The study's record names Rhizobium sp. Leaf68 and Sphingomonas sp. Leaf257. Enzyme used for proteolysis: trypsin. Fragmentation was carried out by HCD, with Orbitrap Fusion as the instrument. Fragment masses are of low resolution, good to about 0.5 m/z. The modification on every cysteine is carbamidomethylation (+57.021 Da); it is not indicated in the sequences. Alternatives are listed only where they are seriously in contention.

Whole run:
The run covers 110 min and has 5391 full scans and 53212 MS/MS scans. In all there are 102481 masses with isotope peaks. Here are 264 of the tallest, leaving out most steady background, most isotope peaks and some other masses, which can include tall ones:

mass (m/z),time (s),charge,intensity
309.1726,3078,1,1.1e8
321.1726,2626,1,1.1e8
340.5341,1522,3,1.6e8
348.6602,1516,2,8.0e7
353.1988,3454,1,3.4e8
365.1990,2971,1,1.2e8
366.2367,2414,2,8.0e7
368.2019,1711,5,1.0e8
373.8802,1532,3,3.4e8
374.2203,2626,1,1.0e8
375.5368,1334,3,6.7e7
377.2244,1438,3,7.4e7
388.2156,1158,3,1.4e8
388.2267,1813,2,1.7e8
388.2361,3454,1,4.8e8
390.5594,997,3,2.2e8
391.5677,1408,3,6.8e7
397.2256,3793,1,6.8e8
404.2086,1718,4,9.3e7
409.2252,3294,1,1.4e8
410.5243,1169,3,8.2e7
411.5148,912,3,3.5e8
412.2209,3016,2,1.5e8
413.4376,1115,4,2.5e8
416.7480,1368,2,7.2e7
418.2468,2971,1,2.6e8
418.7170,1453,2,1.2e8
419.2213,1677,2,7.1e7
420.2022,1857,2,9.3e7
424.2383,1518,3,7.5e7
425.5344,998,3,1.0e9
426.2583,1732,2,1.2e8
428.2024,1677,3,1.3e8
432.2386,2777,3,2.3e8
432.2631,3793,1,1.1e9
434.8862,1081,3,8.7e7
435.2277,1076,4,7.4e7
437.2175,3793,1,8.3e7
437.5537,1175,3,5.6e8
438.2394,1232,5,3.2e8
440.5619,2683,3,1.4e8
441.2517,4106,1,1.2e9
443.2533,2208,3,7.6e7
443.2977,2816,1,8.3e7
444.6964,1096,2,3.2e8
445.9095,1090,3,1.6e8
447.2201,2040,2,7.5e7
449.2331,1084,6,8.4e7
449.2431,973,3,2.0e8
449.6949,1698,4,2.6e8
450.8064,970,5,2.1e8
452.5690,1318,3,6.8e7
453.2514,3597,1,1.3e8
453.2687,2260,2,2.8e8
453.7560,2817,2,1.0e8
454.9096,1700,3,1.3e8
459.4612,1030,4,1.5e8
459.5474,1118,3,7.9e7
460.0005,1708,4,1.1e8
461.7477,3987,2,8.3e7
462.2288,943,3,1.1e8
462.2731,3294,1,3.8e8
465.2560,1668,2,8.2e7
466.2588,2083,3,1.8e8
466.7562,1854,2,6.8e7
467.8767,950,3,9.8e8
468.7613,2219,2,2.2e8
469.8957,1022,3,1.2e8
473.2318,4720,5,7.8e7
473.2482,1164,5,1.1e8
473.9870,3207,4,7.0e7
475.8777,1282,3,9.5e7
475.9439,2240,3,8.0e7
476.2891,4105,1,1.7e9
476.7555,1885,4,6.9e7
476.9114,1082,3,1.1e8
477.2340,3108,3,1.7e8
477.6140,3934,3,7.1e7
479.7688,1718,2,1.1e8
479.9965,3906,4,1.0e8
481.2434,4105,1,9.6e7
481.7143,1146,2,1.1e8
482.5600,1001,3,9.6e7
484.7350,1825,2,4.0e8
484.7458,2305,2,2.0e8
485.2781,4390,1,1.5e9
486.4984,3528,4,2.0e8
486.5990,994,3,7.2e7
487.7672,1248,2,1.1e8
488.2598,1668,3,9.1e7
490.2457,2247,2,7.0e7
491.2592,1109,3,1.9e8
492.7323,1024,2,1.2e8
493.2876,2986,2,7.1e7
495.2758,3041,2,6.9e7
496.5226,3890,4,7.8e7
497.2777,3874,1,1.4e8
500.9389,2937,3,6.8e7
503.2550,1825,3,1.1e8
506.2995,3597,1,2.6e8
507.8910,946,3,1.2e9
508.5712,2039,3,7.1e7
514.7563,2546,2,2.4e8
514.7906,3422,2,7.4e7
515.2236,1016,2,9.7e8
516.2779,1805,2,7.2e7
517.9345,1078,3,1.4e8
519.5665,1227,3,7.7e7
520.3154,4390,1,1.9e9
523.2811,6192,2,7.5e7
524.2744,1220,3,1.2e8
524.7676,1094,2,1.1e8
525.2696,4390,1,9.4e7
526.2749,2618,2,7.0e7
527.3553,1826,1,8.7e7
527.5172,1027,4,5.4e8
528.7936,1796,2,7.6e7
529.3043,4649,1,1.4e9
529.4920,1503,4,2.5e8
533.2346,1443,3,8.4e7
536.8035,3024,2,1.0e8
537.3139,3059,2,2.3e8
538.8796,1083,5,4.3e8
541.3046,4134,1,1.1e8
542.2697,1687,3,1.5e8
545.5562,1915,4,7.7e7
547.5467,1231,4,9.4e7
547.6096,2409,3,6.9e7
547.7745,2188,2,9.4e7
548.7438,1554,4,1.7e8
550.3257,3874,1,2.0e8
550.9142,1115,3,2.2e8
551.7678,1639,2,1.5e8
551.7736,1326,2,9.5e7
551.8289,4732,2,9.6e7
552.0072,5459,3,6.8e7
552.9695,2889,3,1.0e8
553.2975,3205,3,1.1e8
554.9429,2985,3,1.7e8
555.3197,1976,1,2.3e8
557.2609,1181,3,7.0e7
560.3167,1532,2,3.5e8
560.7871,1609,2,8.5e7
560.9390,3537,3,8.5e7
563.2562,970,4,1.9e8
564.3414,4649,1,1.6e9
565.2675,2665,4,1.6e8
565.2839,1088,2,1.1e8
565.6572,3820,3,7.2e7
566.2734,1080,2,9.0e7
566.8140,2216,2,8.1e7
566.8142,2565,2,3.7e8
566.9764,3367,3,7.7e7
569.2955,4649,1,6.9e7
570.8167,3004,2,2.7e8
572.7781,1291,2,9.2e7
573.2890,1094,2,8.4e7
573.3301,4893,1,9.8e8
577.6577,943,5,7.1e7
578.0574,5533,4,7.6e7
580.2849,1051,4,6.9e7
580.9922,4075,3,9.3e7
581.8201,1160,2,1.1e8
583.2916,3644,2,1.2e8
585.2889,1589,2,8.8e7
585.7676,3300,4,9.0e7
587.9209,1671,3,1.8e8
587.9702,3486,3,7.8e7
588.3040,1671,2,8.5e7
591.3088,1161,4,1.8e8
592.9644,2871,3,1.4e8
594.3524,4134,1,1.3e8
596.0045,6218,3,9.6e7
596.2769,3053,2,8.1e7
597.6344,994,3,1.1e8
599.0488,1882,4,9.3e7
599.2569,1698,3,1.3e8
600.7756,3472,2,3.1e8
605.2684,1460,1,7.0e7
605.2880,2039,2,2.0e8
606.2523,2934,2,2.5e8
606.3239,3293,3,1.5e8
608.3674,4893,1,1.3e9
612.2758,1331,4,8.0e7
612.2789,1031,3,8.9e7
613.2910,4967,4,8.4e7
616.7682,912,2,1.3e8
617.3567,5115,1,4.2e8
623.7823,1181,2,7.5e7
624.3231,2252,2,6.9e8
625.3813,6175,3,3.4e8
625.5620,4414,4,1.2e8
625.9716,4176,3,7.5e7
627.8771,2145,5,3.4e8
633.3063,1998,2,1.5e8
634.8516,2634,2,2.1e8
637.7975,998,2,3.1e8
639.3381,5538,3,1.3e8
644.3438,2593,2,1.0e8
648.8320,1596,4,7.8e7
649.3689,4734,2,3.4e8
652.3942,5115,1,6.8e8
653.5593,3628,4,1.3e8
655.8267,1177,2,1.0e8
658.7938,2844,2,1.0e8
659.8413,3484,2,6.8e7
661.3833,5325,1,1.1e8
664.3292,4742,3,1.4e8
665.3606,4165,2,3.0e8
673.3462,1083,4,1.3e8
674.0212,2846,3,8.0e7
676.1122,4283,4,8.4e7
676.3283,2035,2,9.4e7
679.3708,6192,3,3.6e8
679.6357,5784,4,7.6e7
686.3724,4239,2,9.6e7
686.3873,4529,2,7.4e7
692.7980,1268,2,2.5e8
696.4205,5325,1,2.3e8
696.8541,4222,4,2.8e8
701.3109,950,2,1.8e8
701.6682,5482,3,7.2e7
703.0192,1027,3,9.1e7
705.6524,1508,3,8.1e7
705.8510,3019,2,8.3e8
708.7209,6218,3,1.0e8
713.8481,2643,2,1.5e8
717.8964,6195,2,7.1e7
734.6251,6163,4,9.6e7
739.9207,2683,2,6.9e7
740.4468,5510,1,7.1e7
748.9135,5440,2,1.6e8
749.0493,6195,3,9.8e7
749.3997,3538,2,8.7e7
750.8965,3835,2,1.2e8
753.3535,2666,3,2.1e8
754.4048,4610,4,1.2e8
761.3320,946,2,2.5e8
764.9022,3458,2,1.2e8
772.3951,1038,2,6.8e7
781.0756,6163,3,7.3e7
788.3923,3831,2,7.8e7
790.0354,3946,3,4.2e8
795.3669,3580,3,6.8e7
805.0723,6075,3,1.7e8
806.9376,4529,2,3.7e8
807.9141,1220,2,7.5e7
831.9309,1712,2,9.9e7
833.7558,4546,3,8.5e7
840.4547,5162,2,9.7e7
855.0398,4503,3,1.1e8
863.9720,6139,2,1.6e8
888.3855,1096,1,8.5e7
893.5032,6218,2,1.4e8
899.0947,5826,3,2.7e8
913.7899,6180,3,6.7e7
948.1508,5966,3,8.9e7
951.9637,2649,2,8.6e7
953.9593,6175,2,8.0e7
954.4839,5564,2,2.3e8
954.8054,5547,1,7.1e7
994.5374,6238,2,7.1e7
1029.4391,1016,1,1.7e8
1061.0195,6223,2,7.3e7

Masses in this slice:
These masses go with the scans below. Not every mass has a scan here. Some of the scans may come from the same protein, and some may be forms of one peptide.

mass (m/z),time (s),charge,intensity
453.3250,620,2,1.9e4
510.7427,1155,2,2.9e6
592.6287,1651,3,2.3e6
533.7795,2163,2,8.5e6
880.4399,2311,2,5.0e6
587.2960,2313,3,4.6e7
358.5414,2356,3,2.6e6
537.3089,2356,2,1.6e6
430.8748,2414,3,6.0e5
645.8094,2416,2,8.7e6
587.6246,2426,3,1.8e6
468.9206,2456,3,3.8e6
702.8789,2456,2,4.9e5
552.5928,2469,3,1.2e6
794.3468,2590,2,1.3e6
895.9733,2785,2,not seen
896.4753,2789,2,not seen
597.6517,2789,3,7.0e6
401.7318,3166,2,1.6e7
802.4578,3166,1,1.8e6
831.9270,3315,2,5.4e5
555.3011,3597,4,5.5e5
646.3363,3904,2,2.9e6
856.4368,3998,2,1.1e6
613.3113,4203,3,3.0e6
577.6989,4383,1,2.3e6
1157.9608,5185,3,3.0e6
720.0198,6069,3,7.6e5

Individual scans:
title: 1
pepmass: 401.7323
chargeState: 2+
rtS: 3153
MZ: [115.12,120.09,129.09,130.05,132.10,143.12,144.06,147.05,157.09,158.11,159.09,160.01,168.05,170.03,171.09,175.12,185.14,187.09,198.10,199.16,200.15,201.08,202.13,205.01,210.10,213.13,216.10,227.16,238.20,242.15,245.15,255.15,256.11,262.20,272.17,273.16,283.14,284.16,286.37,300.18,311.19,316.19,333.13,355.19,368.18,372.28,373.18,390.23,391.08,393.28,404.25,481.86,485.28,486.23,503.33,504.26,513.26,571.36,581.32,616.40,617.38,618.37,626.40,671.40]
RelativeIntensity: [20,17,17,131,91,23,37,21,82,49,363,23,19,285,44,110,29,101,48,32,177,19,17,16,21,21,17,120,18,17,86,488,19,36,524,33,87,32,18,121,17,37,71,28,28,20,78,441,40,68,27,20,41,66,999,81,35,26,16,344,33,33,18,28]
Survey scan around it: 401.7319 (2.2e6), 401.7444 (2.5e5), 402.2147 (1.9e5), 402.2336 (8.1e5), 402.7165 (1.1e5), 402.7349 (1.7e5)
Proposed peptides: {"WLIGASR": "secure"}
Annotated peaks:
| m/z | ion |
|---|---|
| 157.09 | y1-H2O+ |
| 175.12 | y1+ |
| 245.15 | y2-NH3+ |
| 262.20 | y2+ |
| 272.17 | a2+ |
| 283.14 | b2-NH3+ |
| 300.18 | b2+ |
| 316.19 | y3-NH3+ |
| 333.13 | y3+ |
| 373.18 | y4-NH3+ |
| 390.23 | y4+ |
| 391.08 | y4+ 13C |
| 485.28 | y5-H2O+ |
| 486.23 | y5-NH3+ |
| 503.33 | y5+ |
| 504.26 | y5+ 13C |
| 616.40 | y6+ |
| 617.38 | y6+ 13C |

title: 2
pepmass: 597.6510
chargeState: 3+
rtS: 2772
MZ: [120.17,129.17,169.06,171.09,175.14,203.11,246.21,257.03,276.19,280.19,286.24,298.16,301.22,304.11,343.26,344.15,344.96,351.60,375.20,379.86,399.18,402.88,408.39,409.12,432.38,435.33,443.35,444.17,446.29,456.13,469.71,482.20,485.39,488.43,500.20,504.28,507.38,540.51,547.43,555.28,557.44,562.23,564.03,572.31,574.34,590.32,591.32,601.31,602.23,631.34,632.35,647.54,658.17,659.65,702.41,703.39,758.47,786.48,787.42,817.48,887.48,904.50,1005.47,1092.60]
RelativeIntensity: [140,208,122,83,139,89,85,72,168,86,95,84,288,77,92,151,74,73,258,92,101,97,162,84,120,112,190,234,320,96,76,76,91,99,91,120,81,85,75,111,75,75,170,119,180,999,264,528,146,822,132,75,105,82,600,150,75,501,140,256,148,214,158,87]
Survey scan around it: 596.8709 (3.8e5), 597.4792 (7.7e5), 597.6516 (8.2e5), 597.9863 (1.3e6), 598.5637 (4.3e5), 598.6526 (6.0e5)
Proposed peptides: {"KGVSAFPVTSDAGQAVTR": "secure"}
Annotated peaks:
| m/z | ion |
|---|---|
| 120.17 | imm. F |
| 169.06 | b2-NH3+ |
| 175.14 | y1+ |
| 276.19 | y2+ |
| 344.15 | b7++ or a4+ |
| 351.60 | y7++ |
| 375.20 | y3+ |
| 435.33 | b9-H2O++ |
| 443.35 | b5+ |
| 446.29 | y4+ |
| 557.44 | y5-NH3+ |
| 574.34 | y5+ |
| 590.32 | b6+ |
| 591.32 | b6+ 13C |
| 601.31 | y12++ |
| 631.34 | y6+ |
| 632.35 | y6+ 13C |
| 702.41 | y7+ |
| 703.39 | y7+ 13C |
| 786.48 | b8+ |
| 787.42 | b8+ 13C |
| 817.48 | y8+ |
| 887.48 | b9+ |
| 904.50 | y9+ |
| 1005.47 | y10+ |

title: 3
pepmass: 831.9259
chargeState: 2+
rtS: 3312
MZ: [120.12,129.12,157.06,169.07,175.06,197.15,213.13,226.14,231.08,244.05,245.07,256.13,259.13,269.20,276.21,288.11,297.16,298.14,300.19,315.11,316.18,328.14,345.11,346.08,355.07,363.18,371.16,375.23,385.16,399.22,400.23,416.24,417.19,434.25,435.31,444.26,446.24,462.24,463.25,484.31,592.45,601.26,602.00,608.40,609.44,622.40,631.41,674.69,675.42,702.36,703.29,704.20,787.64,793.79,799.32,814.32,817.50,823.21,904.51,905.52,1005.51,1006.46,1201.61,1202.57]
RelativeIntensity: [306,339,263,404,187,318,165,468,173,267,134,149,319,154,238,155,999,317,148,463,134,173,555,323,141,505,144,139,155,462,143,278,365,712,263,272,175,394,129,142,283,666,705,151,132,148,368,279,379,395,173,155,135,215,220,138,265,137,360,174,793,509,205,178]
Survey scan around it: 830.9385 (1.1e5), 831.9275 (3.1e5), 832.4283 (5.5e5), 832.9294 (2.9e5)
Compared with scan 2, this peptide measures about 128.09 Da lighter. The peaks in common include that scan's y3+, y4+, y6+, y7+, y8+, y9+, y10+ and y12++. Moved by the same mass: that scan's b5+ to 315.11 (b4+ here), b6+ to 462.24 (b5+ here).
Proposed peptides: {"GVSAFPVTSDAGQAVTR": "secure"}
Annotated peaks:
| m/z | ion |
|---|---|
| 120.12 | imm. F |
| 129.12 | a2+ |
| 157.06 | b2+ |
| 175.06 | y1+ |
| 226.14 | b3-H2O+ |
| 244.05 | b3+ |
| 276.21 | y2+ |
| 297.16 | b4-H2O+ |
| 315.11 | b4+ |
| 375.23 | y3+ |
| 434.25 | a5+ |
| 444.26 | b5-H2O+ |
| 446.24 | y4+ |
| 462.24 | b5+ |
| 463.25 | b5+ 13C |
| 592.45 | y12-H2O++ |
| 601.26 | y12++ |
| 631.41 | y6+ |
| 702.36 | y7+ |
| 703.29 | y7+ 13C |
| 817.50 | y8+ |
| 823.21 | parent-H2O++ |
| 904.51 | y9+ |
| 905.52 | y9+ 13C |
| 1005.51 | y10+ |
| 1006.46 | y10+ 13C |
| 1201.61 | y12+ |
| 1202.57 | y12+ 13C |

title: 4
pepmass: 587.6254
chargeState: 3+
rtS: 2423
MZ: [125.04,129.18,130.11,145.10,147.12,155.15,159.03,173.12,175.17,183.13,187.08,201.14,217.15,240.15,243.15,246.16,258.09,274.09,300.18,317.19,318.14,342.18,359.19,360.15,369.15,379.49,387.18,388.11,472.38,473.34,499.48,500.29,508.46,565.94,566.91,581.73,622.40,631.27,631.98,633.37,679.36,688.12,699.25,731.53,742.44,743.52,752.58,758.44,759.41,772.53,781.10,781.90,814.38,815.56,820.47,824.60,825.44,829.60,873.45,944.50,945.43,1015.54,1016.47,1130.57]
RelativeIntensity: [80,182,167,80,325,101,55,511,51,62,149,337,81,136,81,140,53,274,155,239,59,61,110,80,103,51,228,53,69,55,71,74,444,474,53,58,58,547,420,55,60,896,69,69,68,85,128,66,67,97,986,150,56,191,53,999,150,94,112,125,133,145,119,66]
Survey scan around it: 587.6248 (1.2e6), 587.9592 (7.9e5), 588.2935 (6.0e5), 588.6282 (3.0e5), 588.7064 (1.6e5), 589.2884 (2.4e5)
Proposed peptides: {"LSGELMDAANNRGN[+0.9840]AVK": "favoured", "LSGELMDAANN[+0.9840]RGNAVK": "outside chance", "LSGELMDAAN[+0.9840]NRGNAVK": "outside chance"}
Annotated peaks, taking the likeliest candidate:
| m/z | ion |
|---|---|
| 129.18 | y1-H2O+ |
| 147.12 | y1+ |
| 159.03 | y3++ |
| 173.12 | a2+ |
| 183.13 | b2-H2O+ |
| 201.14 | b2+ |
| 240.15 | b3-H2O+ |
| 246.16 | y2+ |
| 258.09 | b3+ |
| 300.18 | y3-NH3+ |
| 317.19 | y3+ |
| 359.19 | a4+ |
| 369.15 | b4-H2O+ |
| 387.18 | b4+ |
| 388.11 | b4+ 13C |
| 500.29 | b5+ |
| 508.46 | y10++ |
| 565.94 | y11++ |
| 581.73 | parent-H2O+++ |
| 622.40 | y12-H2O++ |
| 631.27 | b6+ or y12++ |
| 688.12 | y13++ |
| 742.44 | y7-NH3+ |
| 743.52 | y14-H2O++ |
| 752.58 | y14++ |
| 758.44 | b15++ |
| 759.41 | y7+ |
| 781.10 | y15++ |
| 815.56 | y16-H2O++ |
| 824.60 | y16++ |
| 873.45 | y8+ |
| 944.50 | y9+ |
| 1015.54 | y10+ |
| 1016.47 | y10+ 13C |
| 1130.57 | y11+ |

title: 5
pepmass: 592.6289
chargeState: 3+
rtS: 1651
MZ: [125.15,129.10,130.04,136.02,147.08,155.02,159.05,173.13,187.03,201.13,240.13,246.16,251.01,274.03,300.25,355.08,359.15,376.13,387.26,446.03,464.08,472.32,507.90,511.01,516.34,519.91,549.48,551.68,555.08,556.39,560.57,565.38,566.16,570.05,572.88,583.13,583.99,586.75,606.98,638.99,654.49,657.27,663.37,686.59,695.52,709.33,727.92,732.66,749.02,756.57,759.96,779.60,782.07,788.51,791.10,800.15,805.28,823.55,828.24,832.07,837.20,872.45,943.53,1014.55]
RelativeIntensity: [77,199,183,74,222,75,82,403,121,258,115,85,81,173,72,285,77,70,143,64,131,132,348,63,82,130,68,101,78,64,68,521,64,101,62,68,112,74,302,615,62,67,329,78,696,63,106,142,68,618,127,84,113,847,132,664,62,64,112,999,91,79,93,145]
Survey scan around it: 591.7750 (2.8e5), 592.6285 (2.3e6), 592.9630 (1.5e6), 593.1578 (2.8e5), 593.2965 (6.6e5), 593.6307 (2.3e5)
Proposed peptides: {"LSGELM[+15.9949]DAANNRGNAVK": "secure"}
Annotated peaks:
| m/z | ion |
|---|---|
| 129.10 | y1-H2O+ |
| 147.08 | y1+ |
| 159.05 | y3++ |
| 173.13 | a2+ |
| 201.13 | b2+ |
| 240.13 | b3-H2O+ |
| 246.16 | y2+ |
| 300.25 | y3-NH3+ |
| 387.26 | b4+ |
| 464.08 | y13+++ or y9-NH3++ |
| 472.32 | y9++ or a5+ |
| 507.90 | y10++ |
| 555.08 | y16+++ |
| 556.39 | y11-H2O++ |
| 565.38 | y11++ |
| 586.75 | parent-H2O+++ |
| 638.99 | y12++ |
| 695.52 | y13++ |
| 759.96 | y14++ |
| 779.60 | y15-H2O++ |
| 788.51 | y15++ |
| 832.07 | y16++ |
| 872.45 | y8+ |
| 943.53 | y9+ |
| 1014.55 | y10+ |

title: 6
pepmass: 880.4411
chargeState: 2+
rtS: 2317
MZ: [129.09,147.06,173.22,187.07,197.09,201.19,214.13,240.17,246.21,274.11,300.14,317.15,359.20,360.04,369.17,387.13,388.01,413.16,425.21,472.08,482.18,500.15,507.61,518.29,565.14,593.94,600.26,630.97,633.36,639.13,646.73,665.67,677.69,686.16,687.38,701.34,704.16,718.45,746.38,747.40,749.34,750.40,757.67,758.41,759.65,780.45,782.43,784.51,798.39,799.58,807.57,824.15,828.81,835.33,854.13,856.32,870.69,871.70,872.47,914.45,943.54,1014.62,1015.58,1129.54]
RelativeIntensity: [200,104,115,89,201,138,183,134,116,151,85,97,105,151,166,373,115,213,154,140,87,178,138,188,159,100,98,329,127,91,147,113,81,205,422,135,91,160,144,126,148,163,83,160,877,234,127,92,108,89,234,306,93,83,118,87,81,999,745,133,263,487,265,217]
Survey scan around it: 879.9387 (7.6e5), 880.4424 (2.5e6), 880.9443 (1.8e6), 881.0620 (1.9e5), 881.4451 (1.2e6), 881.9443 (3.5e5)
Compared with scan 5, the neutral mass is about 16.00 Da lighter. The peaks in common include that scan's b2+, b4+, y1+, y2+, y8+, y9+ and y10+. Moved by the same mass, divided by the ion's charge: scan 5's y12++ to 630.97, y13++ to 687.38, y15++ to 780.45, y16++ to 824.15.
Proposed peptides: {"LSGELMDAANNRGNAVK": "secure"}
Annotated peaks:
| m/z | ion |
|---|---|
| 129.09 | y1-H2O+ |
| 147.06 | y1+ |
| 201.19 | b2+ |
| 240.17 | b3-H2O+ |
| 246.21 | y2+ |
| 300.14 | y3-NH3+ |
| 317.15 | y3+ |
| 359.20 | a4+ |
| 369.17 | b4-H2O+ |
| 387.13 | b4+ |
| 388.01 | b4+ 13C |
| 413.16 | y4-H2O+ |
| 482.18 | b5-H2O+ |
| 500.15 | b5+ |
| 630.97 | y12++ |
| 687.38 | y13++ |
| 746.38 | b7+ |
| 758.41 | y7+ |
| 780.45 | y15++ |
| 824.15 | y16++ |
| 871.70 | parent-H2O++ |
| 872.47 | y8+ |
| 943.54 | y9+ |
| 1014.62 | y10+ |
| 1015.58 | y10+ 13C |
| 1129.54 | y11+ |

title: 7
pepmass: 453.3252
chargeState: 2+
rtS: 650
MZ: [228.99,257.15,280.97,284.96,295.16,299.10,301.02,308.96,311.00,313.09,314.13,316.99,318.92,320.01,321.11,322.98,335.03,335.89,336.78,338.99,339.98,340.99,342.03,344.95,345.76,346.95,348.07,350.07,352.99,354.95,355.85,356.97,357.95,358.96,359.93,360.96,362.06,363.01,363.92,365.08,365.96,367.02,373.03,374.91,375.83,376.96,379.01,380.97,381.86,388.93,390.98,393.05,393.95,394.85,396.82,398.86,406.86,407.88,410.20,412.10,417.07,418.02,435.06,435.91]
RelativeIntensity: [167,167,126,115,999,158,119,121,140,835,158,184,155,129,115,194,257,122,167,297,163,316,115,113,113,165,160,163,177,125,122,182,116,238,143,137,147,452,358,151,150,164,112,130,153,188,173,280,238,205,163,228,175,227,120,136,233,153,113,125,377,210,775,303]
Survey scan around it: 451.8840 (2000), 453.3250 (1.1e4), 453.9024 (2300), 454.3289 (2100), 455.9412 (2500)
Proposed peptides: no reliable match

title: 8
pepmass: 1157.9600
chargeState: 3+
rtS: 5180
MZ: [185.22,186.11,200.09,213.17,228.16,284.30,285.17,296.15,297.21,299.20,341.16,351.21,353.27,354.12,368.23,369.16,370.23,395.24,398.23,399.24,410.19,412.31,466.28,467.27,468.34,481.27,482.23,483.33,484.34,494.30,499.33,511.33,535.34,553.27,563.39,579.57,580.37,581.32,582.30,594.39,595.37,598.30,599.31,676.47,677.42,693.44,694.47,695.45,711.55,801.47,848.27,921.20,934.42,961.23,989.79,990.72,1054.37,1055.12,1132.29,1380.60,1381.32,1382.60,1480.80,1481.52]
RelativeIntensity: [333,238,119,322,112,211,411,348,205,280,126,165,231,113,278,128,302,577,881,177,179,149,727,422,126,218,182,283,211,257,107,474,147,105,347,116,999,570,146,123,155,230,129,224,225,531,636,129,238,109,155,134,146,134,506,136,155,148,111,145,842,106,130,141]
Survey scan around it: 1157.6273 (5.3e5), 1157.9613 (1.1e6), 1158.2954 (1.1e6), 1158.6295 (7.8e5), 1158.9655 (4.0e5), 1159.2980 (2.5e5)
Proposed peptides: no reliable match

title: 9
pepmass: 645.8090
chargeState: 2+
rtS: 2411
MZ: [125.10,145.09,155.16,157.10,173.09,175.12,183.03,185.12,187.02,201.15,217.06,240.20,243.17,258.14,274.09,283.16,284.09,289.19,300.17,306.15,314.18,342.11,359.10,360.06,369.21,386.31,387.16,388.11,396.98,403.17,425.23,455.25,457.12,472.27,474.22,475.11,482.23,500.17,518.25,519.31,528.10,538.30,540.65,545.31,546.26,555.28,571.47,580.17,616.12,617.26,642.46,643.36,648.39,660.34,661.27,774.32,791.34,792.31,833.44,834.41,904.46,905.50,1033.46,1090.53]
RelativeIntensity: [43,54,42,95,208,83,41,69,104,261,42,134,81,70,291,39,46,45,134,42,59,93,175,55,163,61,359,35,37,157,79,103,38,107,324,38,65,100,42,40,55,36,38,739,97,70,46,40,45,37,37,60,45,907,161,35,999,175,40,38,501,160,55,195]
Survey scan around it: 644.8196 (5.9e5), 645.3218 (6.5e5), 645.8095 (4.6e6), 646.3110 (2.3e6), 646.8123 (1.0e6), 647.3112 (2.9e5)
Relative to scan 6, this peptide measures about 469.26 Da lighter. Shared peaks include that scan's b2+, b4+ and b5+. Shifted by that mass: scan 6's y7+ to 289.19 (y2+ here), y8+ to 403.17 (y3+ here), y9+ to 474.22 (y4+ here), y10+ to 545.31 (y5+ here), y11+ to 660.34 (y6+ here).
Proposed peptides: {"LSGELMDAANNR": "secure"}
Annotated peaks:
| m/z | ion |
|---|---|
| 157.10 | y1-H2O+ |
| 173.09 | a2+ |
| 175.12 | y1+ |
| 183.03 | b2-H2O+ |
| 201.15 | b2+ |
| 240.20 | b3-H2O+ |
| 258.14 | b3+ |
| 289.19 | y2+ |
| 369.21 | b4-H2O+ |
| 387.16 | b4+ |
| 388.11 | b4+ 13C |
| 403.17 | y3+ |
| 472.27 | a5+ |
| 474.22 | y4+ |
| 475.11 | y4+ 13C |
| 482.23 | b5-H2O+ |
| 500.17 | b5+ |
| 545.31 | y5+ |
| 546.26 | y5+ 13C |
| 643.36 | y6-NH3+ |
| 660.34 | y6+ |
| 661.27 | y6+ 13C |
| 774.32 | y7-NH3+ |
| 791.34 | y7+ |
| 792.31 | y7+ 13C |
| 904.46 | y8+ |
| 905.50 | y8+ 13C |
| 1033.46 | y9+ |
| 1090.53 | y10+ |

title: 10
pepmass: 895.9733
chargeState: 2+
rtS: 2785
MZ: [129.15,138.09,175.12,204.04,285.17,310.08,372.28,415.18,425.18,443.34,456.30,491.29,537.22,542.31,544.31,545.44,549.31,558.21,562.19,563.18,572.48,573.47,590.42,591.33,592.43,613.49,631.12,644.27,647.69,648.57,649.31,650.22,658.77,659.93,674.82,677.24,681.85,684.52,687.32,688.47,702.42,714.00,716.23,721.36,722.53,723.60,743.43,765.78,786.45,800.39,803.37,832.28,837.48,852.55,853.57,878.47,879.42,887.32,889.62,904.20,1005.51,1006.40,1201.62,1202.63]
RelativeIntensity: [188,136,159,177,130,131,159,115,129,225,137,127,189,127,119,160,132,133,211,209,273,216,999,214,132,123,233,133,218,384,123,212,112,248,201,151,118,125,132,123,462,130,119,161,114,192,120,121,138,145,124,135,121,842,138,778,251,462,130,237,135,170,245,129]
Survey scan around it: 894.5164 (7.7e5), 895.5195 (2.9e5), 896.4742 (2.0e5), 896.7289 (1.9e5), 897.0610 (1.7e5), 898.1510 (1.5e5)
The same neutral mass as scan 2, at another charge and at about the same time. Shared peaks include scan 2's b5+, b6+, b8+, y1+, y6+, y7+ and y10+.
Proposed peptides: {"KGVSAFPVTSDAGQAVTR": "secure"}
Annotated peaks:
| m/z | ion |
|---|---|
| 175.12 | y1+ |
| 285.17 | b3+ |
| 372.28 | b4+ |
| 415.18 | a5+ |
| 425.18 | b5-H2O+ |
| 443.34 | b5+ |
| 562.19 | a6+ |
| 590.42 | b6+ |
| 591.33 | b6+ 13C |
| 631.12 | y6+ |
| 674.82 | y13++ |
| 687.32 | b7+ |
| 702.42 | y7+ |
| 786.45 | b8+ |
| 803.37 | y16++ |
| 1005.51 | y10+ |
| 1201.62 | y12+ |
| 1202.63 | y12+ 13C |

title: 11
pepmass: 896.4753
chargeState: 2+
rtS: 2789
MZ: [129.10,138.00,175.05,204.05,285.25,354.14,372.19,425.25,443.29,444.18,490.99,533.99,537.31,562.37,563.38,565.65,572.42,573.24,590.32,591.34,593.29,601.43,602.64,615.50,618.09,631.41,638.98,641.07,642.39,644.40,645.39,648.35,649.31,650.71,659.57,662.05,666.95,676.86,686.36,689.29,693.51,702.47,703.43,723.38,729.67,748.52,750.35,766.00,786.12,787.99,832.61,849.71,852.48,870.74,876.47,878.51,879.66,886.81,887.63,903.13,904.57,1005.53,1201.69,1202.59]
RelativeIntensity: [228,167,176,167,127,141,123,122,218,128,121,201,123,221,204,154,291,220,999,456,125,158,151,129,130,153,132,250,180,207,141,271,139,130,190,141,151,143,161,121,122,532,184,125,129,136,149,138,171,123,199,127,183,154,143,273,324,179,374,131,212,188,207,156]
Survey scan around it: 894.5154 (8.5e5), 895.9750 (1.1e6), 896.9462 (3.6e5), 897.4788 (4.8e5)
Proposed peptides: {"KGVSAFPVTSDAGQAVTR as its M+1 isotope": "secure"}
Annotated peaks:
| m/z | ion |
|---|---|
| 175.05 | y1+ |
| 285.25 | b3+ |
| 372.19 | b4+ |
| 425.25 | b5-H2O+ |
| 443.29 | b5+ |
| 562.37 | a6+ |
| 572.42 | b6-H2O+ |
| 590.32 | b6+ |
| 591.34 | b6+ 13C |
| 601.43 | y12++ |
| 631.41 | y6+ |
| 702.47 | y7+ |
| 703.43 | y7+ 13C |
| 904.57 | y9+ |
| 1005.53 | y10+ |
| 1201.69 | y12+ |
| 1202.59 | y12+ 13C |

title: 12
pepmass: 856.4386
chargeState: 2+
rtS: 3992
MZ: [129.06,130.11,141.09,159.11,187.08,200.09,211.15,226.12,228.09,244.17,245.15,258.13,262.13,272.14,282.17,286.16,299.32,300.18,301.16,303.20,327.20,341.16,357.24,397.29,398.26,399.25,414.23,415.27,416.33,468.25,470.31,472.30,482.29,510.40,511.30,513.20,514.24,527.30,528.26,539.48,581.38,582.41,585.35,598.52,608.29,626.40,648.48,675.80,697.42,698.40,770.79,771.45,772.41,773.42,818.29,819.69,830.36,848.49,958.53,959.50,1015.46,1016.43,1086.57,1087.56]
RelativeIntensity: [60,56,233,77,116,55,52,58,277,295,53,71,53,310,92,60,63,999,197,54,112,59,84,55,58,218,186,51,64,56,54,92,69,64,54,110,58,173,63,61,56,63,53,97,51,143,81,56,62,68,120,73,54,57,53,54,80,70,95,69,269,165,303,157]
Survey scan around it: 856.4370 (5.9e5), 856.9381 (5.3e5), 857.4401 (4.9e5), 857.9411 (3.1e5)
Proposed peptides: {"IWVQVAGGANEDDLPK": "secure"}
Annotated peaks:
| m/z | ion |
|---|---|
| 129.06 | y1-H2O+ |
| 159.11 | imm. W |
| 226.12 | y2-H2O+ |
| 244.17 | y2+ |
| 272.14 | a2+ |
| 282.17 | b2-H2O+ |
| 300.18 | b2+ |
| 357.24 | y3+ |
| 399.25 | b3+ |
| 472.30 | y4+ |
| 510.40 | b4-NH3+ |
| 527.30 | b4+ |
| 528.26 | b4+ 13C |
| 598.52 | a5+ |
| 608.29 | b5-H2O+ |
| 626.40 | b5+ |
| 648.48 | y13-H2O++ |
| 697.42 | b6+ |
| 830.36 | y7+ |
| 958.53 | y9+ |
| 959.50 | y9+ 13C |
| 1015.46 | y10+ |
| 1016.43 | y10+ 13C |
| 1086.57 | y11+ |
| 1087.56 | y11+ 13C |

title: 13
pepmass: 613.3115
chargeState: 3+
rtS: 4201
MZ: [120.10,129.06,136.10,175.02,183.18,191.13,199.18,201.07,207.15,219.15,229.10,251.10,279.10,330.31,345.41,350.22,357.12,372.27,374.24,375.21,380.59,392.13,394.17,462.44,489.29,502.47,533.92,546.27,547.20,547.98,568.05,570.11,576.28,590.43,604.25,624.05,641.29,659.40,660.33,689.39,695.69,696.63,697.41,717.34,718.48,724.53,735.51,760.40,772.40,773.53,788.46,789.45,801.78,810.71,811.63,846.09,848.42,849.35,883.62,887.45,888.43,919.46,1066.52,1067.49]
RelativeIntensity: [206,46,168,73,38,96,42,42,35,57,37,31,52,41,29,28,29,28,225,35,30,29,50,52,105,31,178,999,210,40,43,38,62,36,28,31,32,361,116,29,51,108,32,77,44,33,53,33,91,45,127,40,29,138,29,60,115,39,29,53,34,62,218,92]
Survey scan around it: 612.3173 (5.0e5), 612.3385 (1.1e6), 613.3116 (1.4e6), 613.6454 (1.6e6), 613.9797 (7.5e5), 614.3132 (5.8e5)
Proposed peptides: {"FAGDRGLAYDLIGDQAR": "secure"}
Annotated peaks:
| m/z | ion |
|---|---|
| 120.10 | imm. F |
| 136.10 | imm. Y |
| 191.13 | a2+ |
| 201.07 | b2-H2O+ |
| 219.15 | b2+ |
| 229.10 | y2-NH3+ |
| 374.24 | y3+ |
| 375.21 | y3+ 13C |
| 489.29 | y4+ |
| 533.92 | b10++ |
| 546.27 | y5+ |
| 576.28 | a6+ |
| 590.43 | b11++ |
| 604.25 | b6+ |
| 659.40 | y6+ |
| 660.33 | y6+ 13C |
| 689.39 | a7+ |
| 717.34 | b7+ |
| 718.48 | b7+ 13C |
| 772.40 | y7+ |
| 773.53 | y7+ 13C |
| 788.46 | b8+ |
| 789.45 | b8+ 13C |
| 810.71 | y15++ |
| 846.09 | y16++ |
| 887.45 | y8+ |
| 888.43 | y8+ 13C |
| 1066.52 | b10+ |
| 1067.49 | b10+ 13C |

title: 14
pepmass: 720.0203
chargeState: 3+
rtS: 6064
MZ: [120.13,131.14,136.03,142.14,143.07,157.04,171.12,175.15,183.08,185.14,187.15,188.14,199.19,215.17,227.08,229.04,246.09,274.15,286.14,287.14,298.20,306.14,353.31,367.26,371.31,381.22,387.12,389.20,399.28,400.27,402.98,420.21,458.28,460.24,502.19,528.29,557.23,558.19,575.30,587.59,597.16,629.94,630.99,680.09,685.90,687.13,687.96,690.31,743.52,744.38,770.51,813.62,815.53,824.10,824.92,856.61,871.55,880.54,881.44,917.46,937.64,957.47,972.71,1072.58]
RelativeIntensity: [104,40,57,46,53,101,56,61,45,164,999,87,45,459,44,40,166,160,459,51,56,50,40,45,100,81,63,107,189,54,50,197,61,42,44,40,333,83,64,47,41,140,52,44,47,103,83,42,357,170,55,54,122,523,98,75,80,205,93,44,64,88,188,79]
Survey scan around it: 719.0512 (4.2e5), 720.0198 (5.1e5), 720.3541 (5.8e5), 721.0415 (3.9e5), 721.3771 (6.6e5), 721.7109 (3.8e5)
Proposed peptides: {"TIALICLDADDTLWHNMR": "secure"}
Annotated peaks:
| m/z | ion |
|---|---|
| 157.04 | y1-H2O+ |
| 175.15 | y1+ |
| 187.15 | a2+ |
| 215.17 | b2+ |
| 286.14 | b3+ |
| 306.14 | y2+ |
| 371.31 | a4+ |
| 381.22 | b4-H2O+ |
| 399.28 | b4+ |
| 400.27 | b4+ 13C |
| 420.21 | y3+ |
| 557.23 | y4+ |
| 558.19 | y4+ 13C |
| 629.94 | y10++ |
| 743.52 | y5+ or y12++ |
| 824.10 | y13++ |
| 871.55 | y14-H2O++ |
| 880.54 | y14++ |
| 957.47 | y7+ |
| 972.71 | y16++ |
| 1072.58 | y8+ |

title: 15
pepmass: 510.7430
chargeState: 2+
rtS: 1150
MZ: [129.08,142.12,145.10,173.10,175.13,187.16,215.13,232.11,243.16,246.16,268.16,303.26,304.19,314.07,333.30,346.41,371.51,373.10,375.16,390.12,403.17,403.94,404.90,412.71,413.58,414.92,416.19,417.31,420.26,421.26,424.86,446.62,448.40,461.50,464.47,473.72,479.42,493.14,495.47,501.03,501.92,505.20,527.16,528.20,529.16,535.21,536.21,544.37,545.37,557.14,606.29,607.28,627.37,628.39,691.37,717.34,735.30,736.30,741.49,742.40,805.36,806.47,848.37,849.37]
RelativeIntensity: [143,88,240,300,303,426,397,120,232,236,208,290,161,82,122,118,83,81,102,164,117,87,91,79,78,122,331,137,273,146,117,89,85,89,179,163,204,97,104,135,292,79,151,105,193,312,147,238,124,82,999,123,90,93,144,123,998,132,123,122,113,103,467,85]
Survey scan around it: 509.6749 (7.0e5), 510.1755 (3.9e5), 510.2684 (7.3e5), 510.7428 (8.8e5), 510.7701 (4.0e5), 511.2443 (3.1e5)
Proposed peptides: {"ATLEACEAR": "probable"}
Annotated peaks:
| m/z | ion |
|---|---|
| 145.10 | a2+ |
| 173.10 | b2+ |
| 175.13 | y1+ |
| 246.16 | y2+ |
| 268.16 | b3-H2O+ or y4++ |
| 375.16 | y3+ |
| 424.86 | y7++ |
| 501.92 | parent-H2O++ |
| 535.21 | y4+ |
| 536.21 | y4+ 13C |
| 606.29 | y5+ |
| 607.28 | y5+ 13C |
| 717.34 | y6-H2O+ |
| 735.30 | y6+ |
| 736.30 | y6+ 13C |
| 848.37 | y7+ |
| 849.37 | y7+ 13C |

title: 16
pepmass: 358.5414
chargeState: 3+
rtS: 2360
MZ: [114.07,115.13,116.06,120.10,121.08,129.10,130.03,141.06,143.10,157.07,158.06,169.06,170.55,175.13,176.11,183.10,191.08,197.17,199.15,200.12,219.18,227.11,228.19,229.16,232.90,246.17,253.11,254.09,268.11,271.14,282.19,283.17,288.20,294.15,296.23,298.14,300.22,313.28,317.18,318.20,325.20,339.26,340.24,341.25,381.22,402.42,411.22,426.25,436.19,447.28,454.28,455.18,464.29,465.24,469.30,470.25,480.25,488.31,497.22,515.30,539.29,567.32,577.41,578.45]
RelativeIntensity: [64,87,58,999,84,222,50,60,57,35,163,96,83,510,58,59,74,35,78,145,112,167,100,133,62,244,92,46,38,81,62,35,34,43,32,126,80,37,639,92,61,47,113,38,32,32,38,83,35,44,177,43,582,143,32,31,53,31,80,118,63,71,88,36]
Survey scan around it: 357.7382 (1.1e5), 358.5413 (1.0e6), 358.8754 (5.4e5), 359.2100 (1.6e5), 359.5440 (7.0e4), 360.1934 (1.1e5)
Proposed peptides: {"AKAPELFAAR": "probable"}
Annotated peaks:
| m/z | ion |
|---|---|
| 120.10 | imm. F |
| 157.07 | y1-H2O+ |
| 158.06 | y1-NH3+ |
| 175.13 | y1+ |
| 183.10 | b2-NH3+ |
| 200.12 | b2+ |
| 229.16 | y2-NH3+ |
| 246.17 | y2+ |
| 271.14 | b3+ |
| 300.22 | y3-NH3+ |
| 317.18 | y3+ |
| 340.24 | a4+ |
| 447.28 | y4-NH3+ |
| 464.29 | y4+ |
| 465.24 | y4+ 13C |
| 497.22 | b5+ |
| 577.41 | y5+ |
| 578.45 | y5+ 13C |

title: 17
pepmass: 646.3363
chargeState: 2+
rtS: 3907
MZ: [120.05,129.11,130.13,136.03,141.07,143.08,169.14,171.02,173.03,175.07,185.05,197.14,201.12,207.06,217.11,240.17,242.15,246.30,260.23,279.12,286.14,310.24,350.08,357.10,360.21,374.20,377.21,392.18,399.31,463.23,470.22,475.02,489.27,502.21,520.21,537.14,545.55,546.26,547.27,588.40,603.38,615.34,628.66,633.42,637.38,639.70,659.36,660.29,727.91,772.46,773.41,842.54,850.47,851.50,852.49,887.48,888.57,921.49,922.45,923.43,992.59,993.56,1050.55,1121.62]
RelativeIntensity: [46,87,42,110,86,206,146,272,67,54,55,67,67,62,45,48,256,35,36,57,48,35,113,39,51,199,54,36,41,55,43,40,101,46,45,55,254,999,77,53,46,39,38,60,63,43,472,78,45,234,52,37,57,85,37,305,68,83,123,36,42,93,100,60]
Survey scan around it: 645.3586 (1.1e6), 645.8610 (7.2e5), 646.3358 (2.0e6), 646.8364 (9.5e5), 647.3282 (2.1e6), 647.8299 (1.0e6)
Against scan 13, the neutral mass is about 546.25 Da lighter. The peaks in common include that scan's y3+, y4+, y5+, y6+, y7+ and y8+. Shifted by that mass: that scan's b7+ to 171.02 (b2+ here), b8+ to 242.15 (b3+ here), b10+ to 520.21 (b5+ here).
Proposed peptides: {"GLAYDLIGDQAR": "secure"}
Annotated peaks:
| m/z | ion |
|---|---|
| 136.03 | imm. Y |
| 143.08 | a2+ |
| 171.02 | b2+ |
| 175.07 | y1+ |
| 242.15 | b3+ |
| 246.30 | y2+ |
| 374.20 | y3+ |
| 377.21 | a4+ |
| 489.27 | y4+ |
| 502.21 | b5-H2O+ |
| 520.21 | b5+ |
| 546.26 | y5+ |
| 547.27 | y5+ 13C |
| 615.34 | b6-H2O+ |
| 633.42 | b6+ |
| 637.38 | parent-H2O++ |
| 659.36 | y6+ |
| 660.29 | y6+ 13C |
| 772.46 | y7+ |
| 773.41 | y7+ 13C |
| 887.48 | y8+ |
| 888.57 | y8+ 13C |
| 1050.55 | y9+ |
| 1121.62 | y10+ |

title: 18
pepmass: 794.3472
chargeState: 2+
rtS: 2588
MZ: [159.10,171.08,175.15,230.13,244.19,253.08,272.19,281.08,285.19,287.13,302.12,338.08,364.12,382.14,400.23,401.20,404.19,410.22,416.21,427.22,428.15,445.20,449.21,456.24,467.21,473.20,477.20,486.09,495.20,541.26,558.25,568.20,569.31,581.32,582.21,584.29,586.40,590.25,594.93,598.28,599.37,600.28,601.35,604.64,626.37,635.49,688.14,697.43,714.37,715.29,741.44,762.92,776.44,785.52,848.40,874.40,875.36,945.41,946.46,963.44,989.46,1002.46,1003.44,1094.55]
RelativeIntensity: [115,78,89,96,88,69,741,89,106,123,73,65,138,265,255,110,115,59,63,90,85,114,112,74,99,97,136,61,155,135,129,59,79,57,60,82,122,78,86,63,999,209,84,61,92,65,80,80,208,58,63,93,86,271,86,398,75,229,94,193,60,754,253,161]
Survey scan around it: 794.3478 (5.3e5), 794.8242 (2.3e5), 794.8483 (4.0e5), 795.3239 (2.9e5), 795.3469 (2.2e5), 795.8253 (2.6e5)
Proposed peptides: {"IGNDWGACDPTEPR": "secure"}
Annotated peaks:
| m/z | ion |
|---|---|
| 159.10 | imm. W |
| 171.08 | b2+ |
| 175.15 | y1+ |
| 272.19 | y2+ |
| 285.19 | b3+ |
| 382.14 | b4-H2O+ |
| 400.23 | b4+ |
| 401.20 | y3+ |
| 473.20 | y8++ |
| 558.25 | a5+ |
| 568.20 | b5-H2O+ |
| 569.31 | b5-NH3+ |
| 581.32 | y5-H2O+ |
| 586.40 | b5+ |
| 594.93 | y10++ |
| 599.37 | y5+ |
| 600.28 | y5+ 13C |
| 626.37 | b6-NH3+ |
| 697.43 | y6-NH3+ or b7-NH3+ |
| 714.37 | y6+ or b7+ |
| 785.52 | parent-H2O++ |
| 874.40 | y7+ |
| 875.36 | y7+ 13C |
| 945.41 | y8+ |
| 946.46 | y8+ 13C |
| 989.46 | b9+ |
| 1002.46 | y9+ |
| 1003.44 | y9+ 13C |

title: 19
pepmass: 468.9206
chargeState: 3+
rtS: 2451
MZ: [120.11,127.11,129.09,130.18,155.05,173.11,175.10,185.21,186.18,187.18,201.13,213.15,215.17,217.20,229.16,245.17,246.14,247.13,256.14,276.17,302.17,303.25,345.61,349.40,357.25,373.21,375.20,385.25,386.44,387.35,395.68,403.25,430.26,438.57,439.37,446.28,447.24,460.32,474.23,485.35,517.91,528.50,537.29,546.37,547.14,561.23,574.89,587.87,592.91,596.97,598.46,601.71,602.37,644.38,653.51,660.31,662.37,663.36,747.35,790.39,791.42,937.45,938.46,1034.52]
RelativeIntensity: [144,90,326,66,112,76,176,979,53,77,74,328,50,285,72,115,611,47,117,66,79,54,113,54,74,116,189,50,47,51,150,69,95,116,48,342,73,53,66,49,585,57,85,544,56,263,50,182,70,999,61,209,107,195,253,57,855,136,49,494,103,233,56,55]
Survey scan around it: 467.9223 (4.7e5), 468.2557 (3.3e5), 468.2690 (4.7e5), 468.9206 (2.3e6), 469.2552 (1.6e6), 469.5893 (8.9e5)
Proposed peptides: {"VLTGPFKTDAEAR": "secure"}
Annotated peaks:
| m/z | ion |
|---|---|
| 120.11 | imm. F |
| 175.10 | y1+ |
| 185.21 | a2+ |
| 213.15 | b2+ |
| 229.16 | y2-NH3+ |
| 246.14 | y2+ |
| 345.61 | y9+++ |
| 357.25 | y3-H2O+ |
| 375.20 | y3+ |
| 395.68 | y7++ |
| 446.28 | y4+ |
| 447.24 | y4+ 13C |
| 460.32 | y8-H2O++ |
| 517.91 | y9++ |
| 537.29 | y10-H2O++ |
| 546.37 | y10++ |
| 561.23 | y5+ |
| 587.87 | y11-H2O++ |
| 596.97 | y11++ |
| 644.38 | y12-H2O++ or y6-H2O+ |
| 653.51 | y12++ |
| 662.37 | y6+ |
| 663.36 | y6+ 13C |
| 790.39 | y7+ |
| 791.42 | y7+ 13C |
| 937.45 | y8+ |
| 938.46 | y8+ 13C |
| 1034.52 | y9+ |

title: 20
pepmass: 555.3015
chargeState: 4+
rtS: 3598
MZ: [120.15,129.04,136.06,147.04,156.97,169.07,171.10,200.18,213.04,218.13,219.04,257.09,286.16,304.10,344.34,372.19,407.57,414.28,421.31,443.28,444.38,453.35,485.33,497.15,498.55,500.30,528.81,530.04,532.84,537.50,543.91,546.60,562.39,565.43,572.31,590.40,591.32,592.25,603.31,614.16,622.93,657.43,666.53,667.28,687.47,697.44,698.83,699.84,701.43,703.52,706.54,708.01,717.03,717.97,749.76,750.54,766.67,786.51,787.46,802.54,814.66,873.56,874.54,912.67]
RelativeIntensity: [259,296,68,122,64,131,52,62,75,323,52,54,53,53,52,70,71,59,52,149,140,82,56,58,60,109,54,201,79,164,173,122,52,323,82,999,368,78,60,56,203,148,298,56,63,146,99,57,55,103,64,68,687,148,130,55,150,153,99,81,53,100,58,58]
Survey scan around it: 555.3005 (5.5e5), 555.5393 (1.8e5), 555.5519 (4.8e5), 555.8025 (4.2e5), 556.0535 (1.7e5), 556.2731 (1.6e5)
Relative to scan 10, this peptide measures about 427.24 Da heavier. The peaks in common include scan 10's b4+, b5+, b6+, b7+ and b8+.
Proposed peptides: {"KGVSAFPVTSDAGQAVTRLDAK": "secure"}
Annotated peaks:
| m/z | ion |
|---|---|
| 120.15 | imm. F |
| 129.04 | y1-H2O+ |
| 147.04 | y1+ |
| 169.07 | b2-NH3+ |
| 200.18 | y2-H2O+ |
| 218.13 | y2+ |
| 372.19 | b4+ |
| 443.28 | b5+ |
| 530.04 | y10++ |
| 543.91 | y16+++ |
| 562.39 | a6+ |
| 565.43 | y11++ |
| 590.40 | b6+ |
| 591.32 | b6+ 13C |
| 622.93 | y12++ |
| 657.43 | y13-H2O++ |
| 666.53 | y13++ |
| 687.47 | b7+ |
| 697.44 | y21+++ |
| 703.52 | y6+ |
| 717.03 | y14++ |
| 766.67 | y15++ |
| 786.51 | b8+ |
| 787.46 | b8+ 13C |
| 802.54 | y7+ |
| 873.56 | y8+ |
| 874.54 | y8+ 13C |

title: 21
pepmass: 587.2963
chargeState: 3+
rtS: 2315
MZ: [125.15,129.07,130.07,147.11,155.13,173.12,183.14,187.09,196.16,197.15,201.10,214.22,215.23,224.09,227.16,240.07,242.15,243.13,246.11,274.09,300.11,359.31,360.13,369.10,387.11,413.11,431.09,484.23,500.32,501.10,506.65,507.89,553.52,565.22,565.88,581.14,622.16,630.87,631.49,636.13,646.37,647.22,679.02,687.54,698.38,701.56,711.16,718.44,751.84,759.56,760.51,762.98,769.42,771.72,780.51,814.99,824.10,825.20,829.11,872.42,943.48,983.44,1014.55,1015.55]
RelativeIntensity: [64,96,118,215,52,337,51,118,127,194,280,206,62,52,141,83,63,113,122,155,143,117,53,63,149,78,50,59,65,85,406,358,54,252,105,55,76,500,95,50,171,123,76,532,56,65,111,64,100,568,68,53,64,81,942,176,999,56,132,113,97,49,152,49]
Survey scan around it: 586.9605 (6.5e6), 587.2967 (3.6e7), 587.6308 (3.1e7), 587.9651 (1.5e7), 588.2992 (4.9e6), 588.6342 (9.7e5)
Same neutral mass as scan 6, in a different charge state and at about the same time. The peaks in common include that scan's y2+, y8+, y9+, y10+, y12++, y13++, y15++ and y16++.
Proposed peptides: {"LSGELMDAANNRGNAVK": "secure"}
Annotated peaks:
| m/z | ion |
|---|---|
| 129.07 | y1-H2O+ |
| 130.07 | y1-NH3+ |
| 147.11 | y1+ |
| 173.12 | a2+ |
| 183.14 | b2-H2O+ |
| 201.10 | b2+ |
| 240.07 | b3-H2O+ |
| 246.11 | y2+ |
| 300.11 | y3-NH3+ |
| 369.10 | b4-H2O+ |
| 387.11 | b4+ |
| 431.09 | y4+ |
| 500.32 | b5+ |
| 565.22 | y11++ |
| 630.87 | y12++ |
| 687.54 | y13++ |
| 751.84 | y14++ |
| 780.51 | y15++ |
| 814.99 | y16-H2O++ |
| 824.10 | y16++ |
| 872.42 | y8+ |
| 943.48 | y9+ |
| 1014.55 | y10+ |
| 1015.55 | y10+ 13C |

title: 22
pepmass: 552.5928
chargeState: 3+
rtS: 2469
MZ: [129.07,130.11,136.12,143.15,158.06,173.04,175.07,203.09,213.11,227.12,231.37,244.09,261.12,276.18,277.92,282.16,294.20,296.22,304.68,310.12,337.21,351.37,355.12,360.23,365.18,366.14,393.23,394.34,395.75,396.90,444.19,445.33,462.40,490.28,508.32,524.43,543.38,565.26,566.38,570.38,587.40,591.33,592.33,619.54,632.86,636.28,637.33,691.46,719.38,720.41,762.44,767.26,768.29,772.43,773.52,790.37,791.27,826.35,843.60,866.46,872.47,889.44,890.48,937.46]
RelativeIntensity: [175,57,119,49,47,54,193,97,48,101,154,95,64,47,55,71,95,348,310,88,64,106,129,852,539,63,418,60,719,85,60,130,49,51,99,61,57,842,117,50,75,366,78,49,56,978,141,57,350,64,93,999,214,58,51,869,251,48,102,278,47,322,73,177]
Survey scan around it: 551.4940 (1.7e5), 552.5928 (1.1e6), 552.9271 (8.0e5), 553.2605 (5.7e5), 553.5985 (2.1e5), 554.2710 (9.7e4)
Proposed peptides: {"HGVAPEQAVMAGDSMR": "secure"}
Annotated peaks:
| m/z | ion |
|---|---|
| 158.06 | y1-NH3+ |
| 175.07 | y1+ |
| 276.18 | b3-H2O+ |
| 294.20 | b3+ |
| 296.22 | b6++ |
| 337.21 | a4+ |
| 360.23 | b7++ |
| 365.18 | b4+ |
| 366.14 | b4+ 13C |
| 393.23 | y3+ |
| 394.34 | y3+ 13C |
| 395.75 | b8++ |
| 444.19 | b5-H2O+ |
| 445.33 | b9++ |
| 462.40 | b5+ |
| 490.28 | y4-H2O+ |
| 508.32 | y4+ |
| 565.26 | y5+ |
| 566.38 | y5+ 13C |
| 591.33 | b6+ |
| 592.33 | b6+ 13C |
| 636.28 | y6+ |
| 637.33 | y6+ 13C |
| 719.38 | b7+ |
| 720.41 | b7+ 13C |
| 767.26 | y7+ |
| 768.29 | y7+ 13C |
| 772.43 | b8-H2O+ |
| 790.37 | b8+ |
| 791.27 | b8+ 13C |
| 866.46 | y8+ |
| 872.47 | b9-NH3+ |
| 889.44 | b9+ |
| 890.48 | b9+ 13C |
| 937.46 | y9+ |

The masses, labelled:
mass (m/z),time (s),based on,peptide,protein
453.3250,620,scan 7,no label,-
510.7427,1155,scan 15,ATLEACEAR,HAD family hydrolase (A0A7Y7USV8)
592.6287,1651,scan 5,LSGELM[+15.9949]DAANNRGNAVK,rpsG
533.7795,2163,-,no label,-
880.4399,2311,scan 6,LSGELMDAANNRGNAVK,rpsG
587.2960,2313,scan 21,LSGELMDAANNRGNAVK,rpsG
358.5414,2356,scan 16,AKAPELFAAR,SPOR domain-containing protein (A0ABU5LRV6)
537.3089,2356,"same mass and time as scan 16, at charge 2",AKAPELFAAR,SPOR domain-containing protein (A0ABU5LRV6)
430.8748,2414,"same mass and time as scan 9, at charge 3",LSGELMDAANNR,rpsG
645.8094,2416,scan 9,LSGELMDAANNR,rpsG
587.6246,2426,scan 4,LSGELMDAANNRGN[+0.9840]AVK (site uncertain),rpsG
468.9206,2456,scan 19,VLTGPFKTDAEAR,SPOR domain-containing protein (A0ABU5LRV6)
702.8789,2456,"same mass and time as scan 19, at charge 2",VLTGPFKTDAEAR,SPOR domain-containing protein (A0ABU5LRV6)
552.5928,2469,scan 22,HGVAPEQAVMAGDSMR,HAD family hydrolase (A0A7Y7USV8)
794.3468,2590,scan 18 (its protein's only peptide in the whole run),IGNDWGACDPTEPR,MBL fold metallo-hydrolase (A0ABU5LL04) (rests on one peptide)
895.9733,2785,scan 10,KGVSAFPVTSDAGQAVTR,SPOR domain-containing protein (A0ABU5LRV6)
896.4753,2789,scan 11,KGVSAFPVTSDAGQAVTR as its M+1 isotope,SPOR domain-containing protein (A0ABU5LRV6)
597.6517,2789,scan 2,KGVSAFPVTSDAGQAVTR,SPOR domain-containing protein (A0ABU5LRV6)
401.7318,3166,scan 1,WLIGASR,rpsG
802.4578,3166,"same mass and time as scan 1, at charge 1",WLIGASR,rpsG
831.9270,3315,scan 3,GVSAFPVTSDAGQAVTR,SPOR domain-containing protein (A0ABU5LRV6)
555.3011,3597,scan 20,KGVSAFPVTSDAGQAVTRLDAK,SPOR domain-containing protein (A0ABU5LRV6)
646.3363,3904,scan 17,GLAYDLIGDQAR,SPOR domain-containing protein (A0ABU5LRV6)
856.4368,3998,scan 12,IWVQVAGGANEDDLPK,SPOR domain-containing protein (A0ABU5LRV6)
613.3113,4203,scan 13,FAGDRGLAYDLIGDQAR,SPOR domain-containing protein (A0ABU5LRV6)
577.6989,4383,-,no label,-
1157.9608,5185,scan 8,no label,-
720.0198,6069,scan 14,TIALICLDADDTLWHNMR,a variant or close relative of HAD family hydrolase (A0A7Y7USV8)

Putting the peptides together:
- Scans 1, 4, 5, 6, 9 and 21: 3 peptides of 30S ribosomal protein S7 (rpsG, A0ABU5LVV9, Sphingomonas sanguinis). These scans cover residues 103-109 and 120-136 of its 156 residues.
- Scans 2, 3, 10, 11, 12, 13, 16, 17, 19 and 20: 8 peptides of SPOR domain-containing protein (N4G62_11570, A0ABU5LRV6, Sphingomonas sanguinis). These scans cover residues 126-142, 592-607, 614-623, 636-648 and 657-678 of its 678 residues.
- Scans 14, 15 and 22: 3 peptides of HAD family hydrolase (HKX05_01050, A0A7Y7USV8, Sphingomonas sanguinis) or of its close relatives.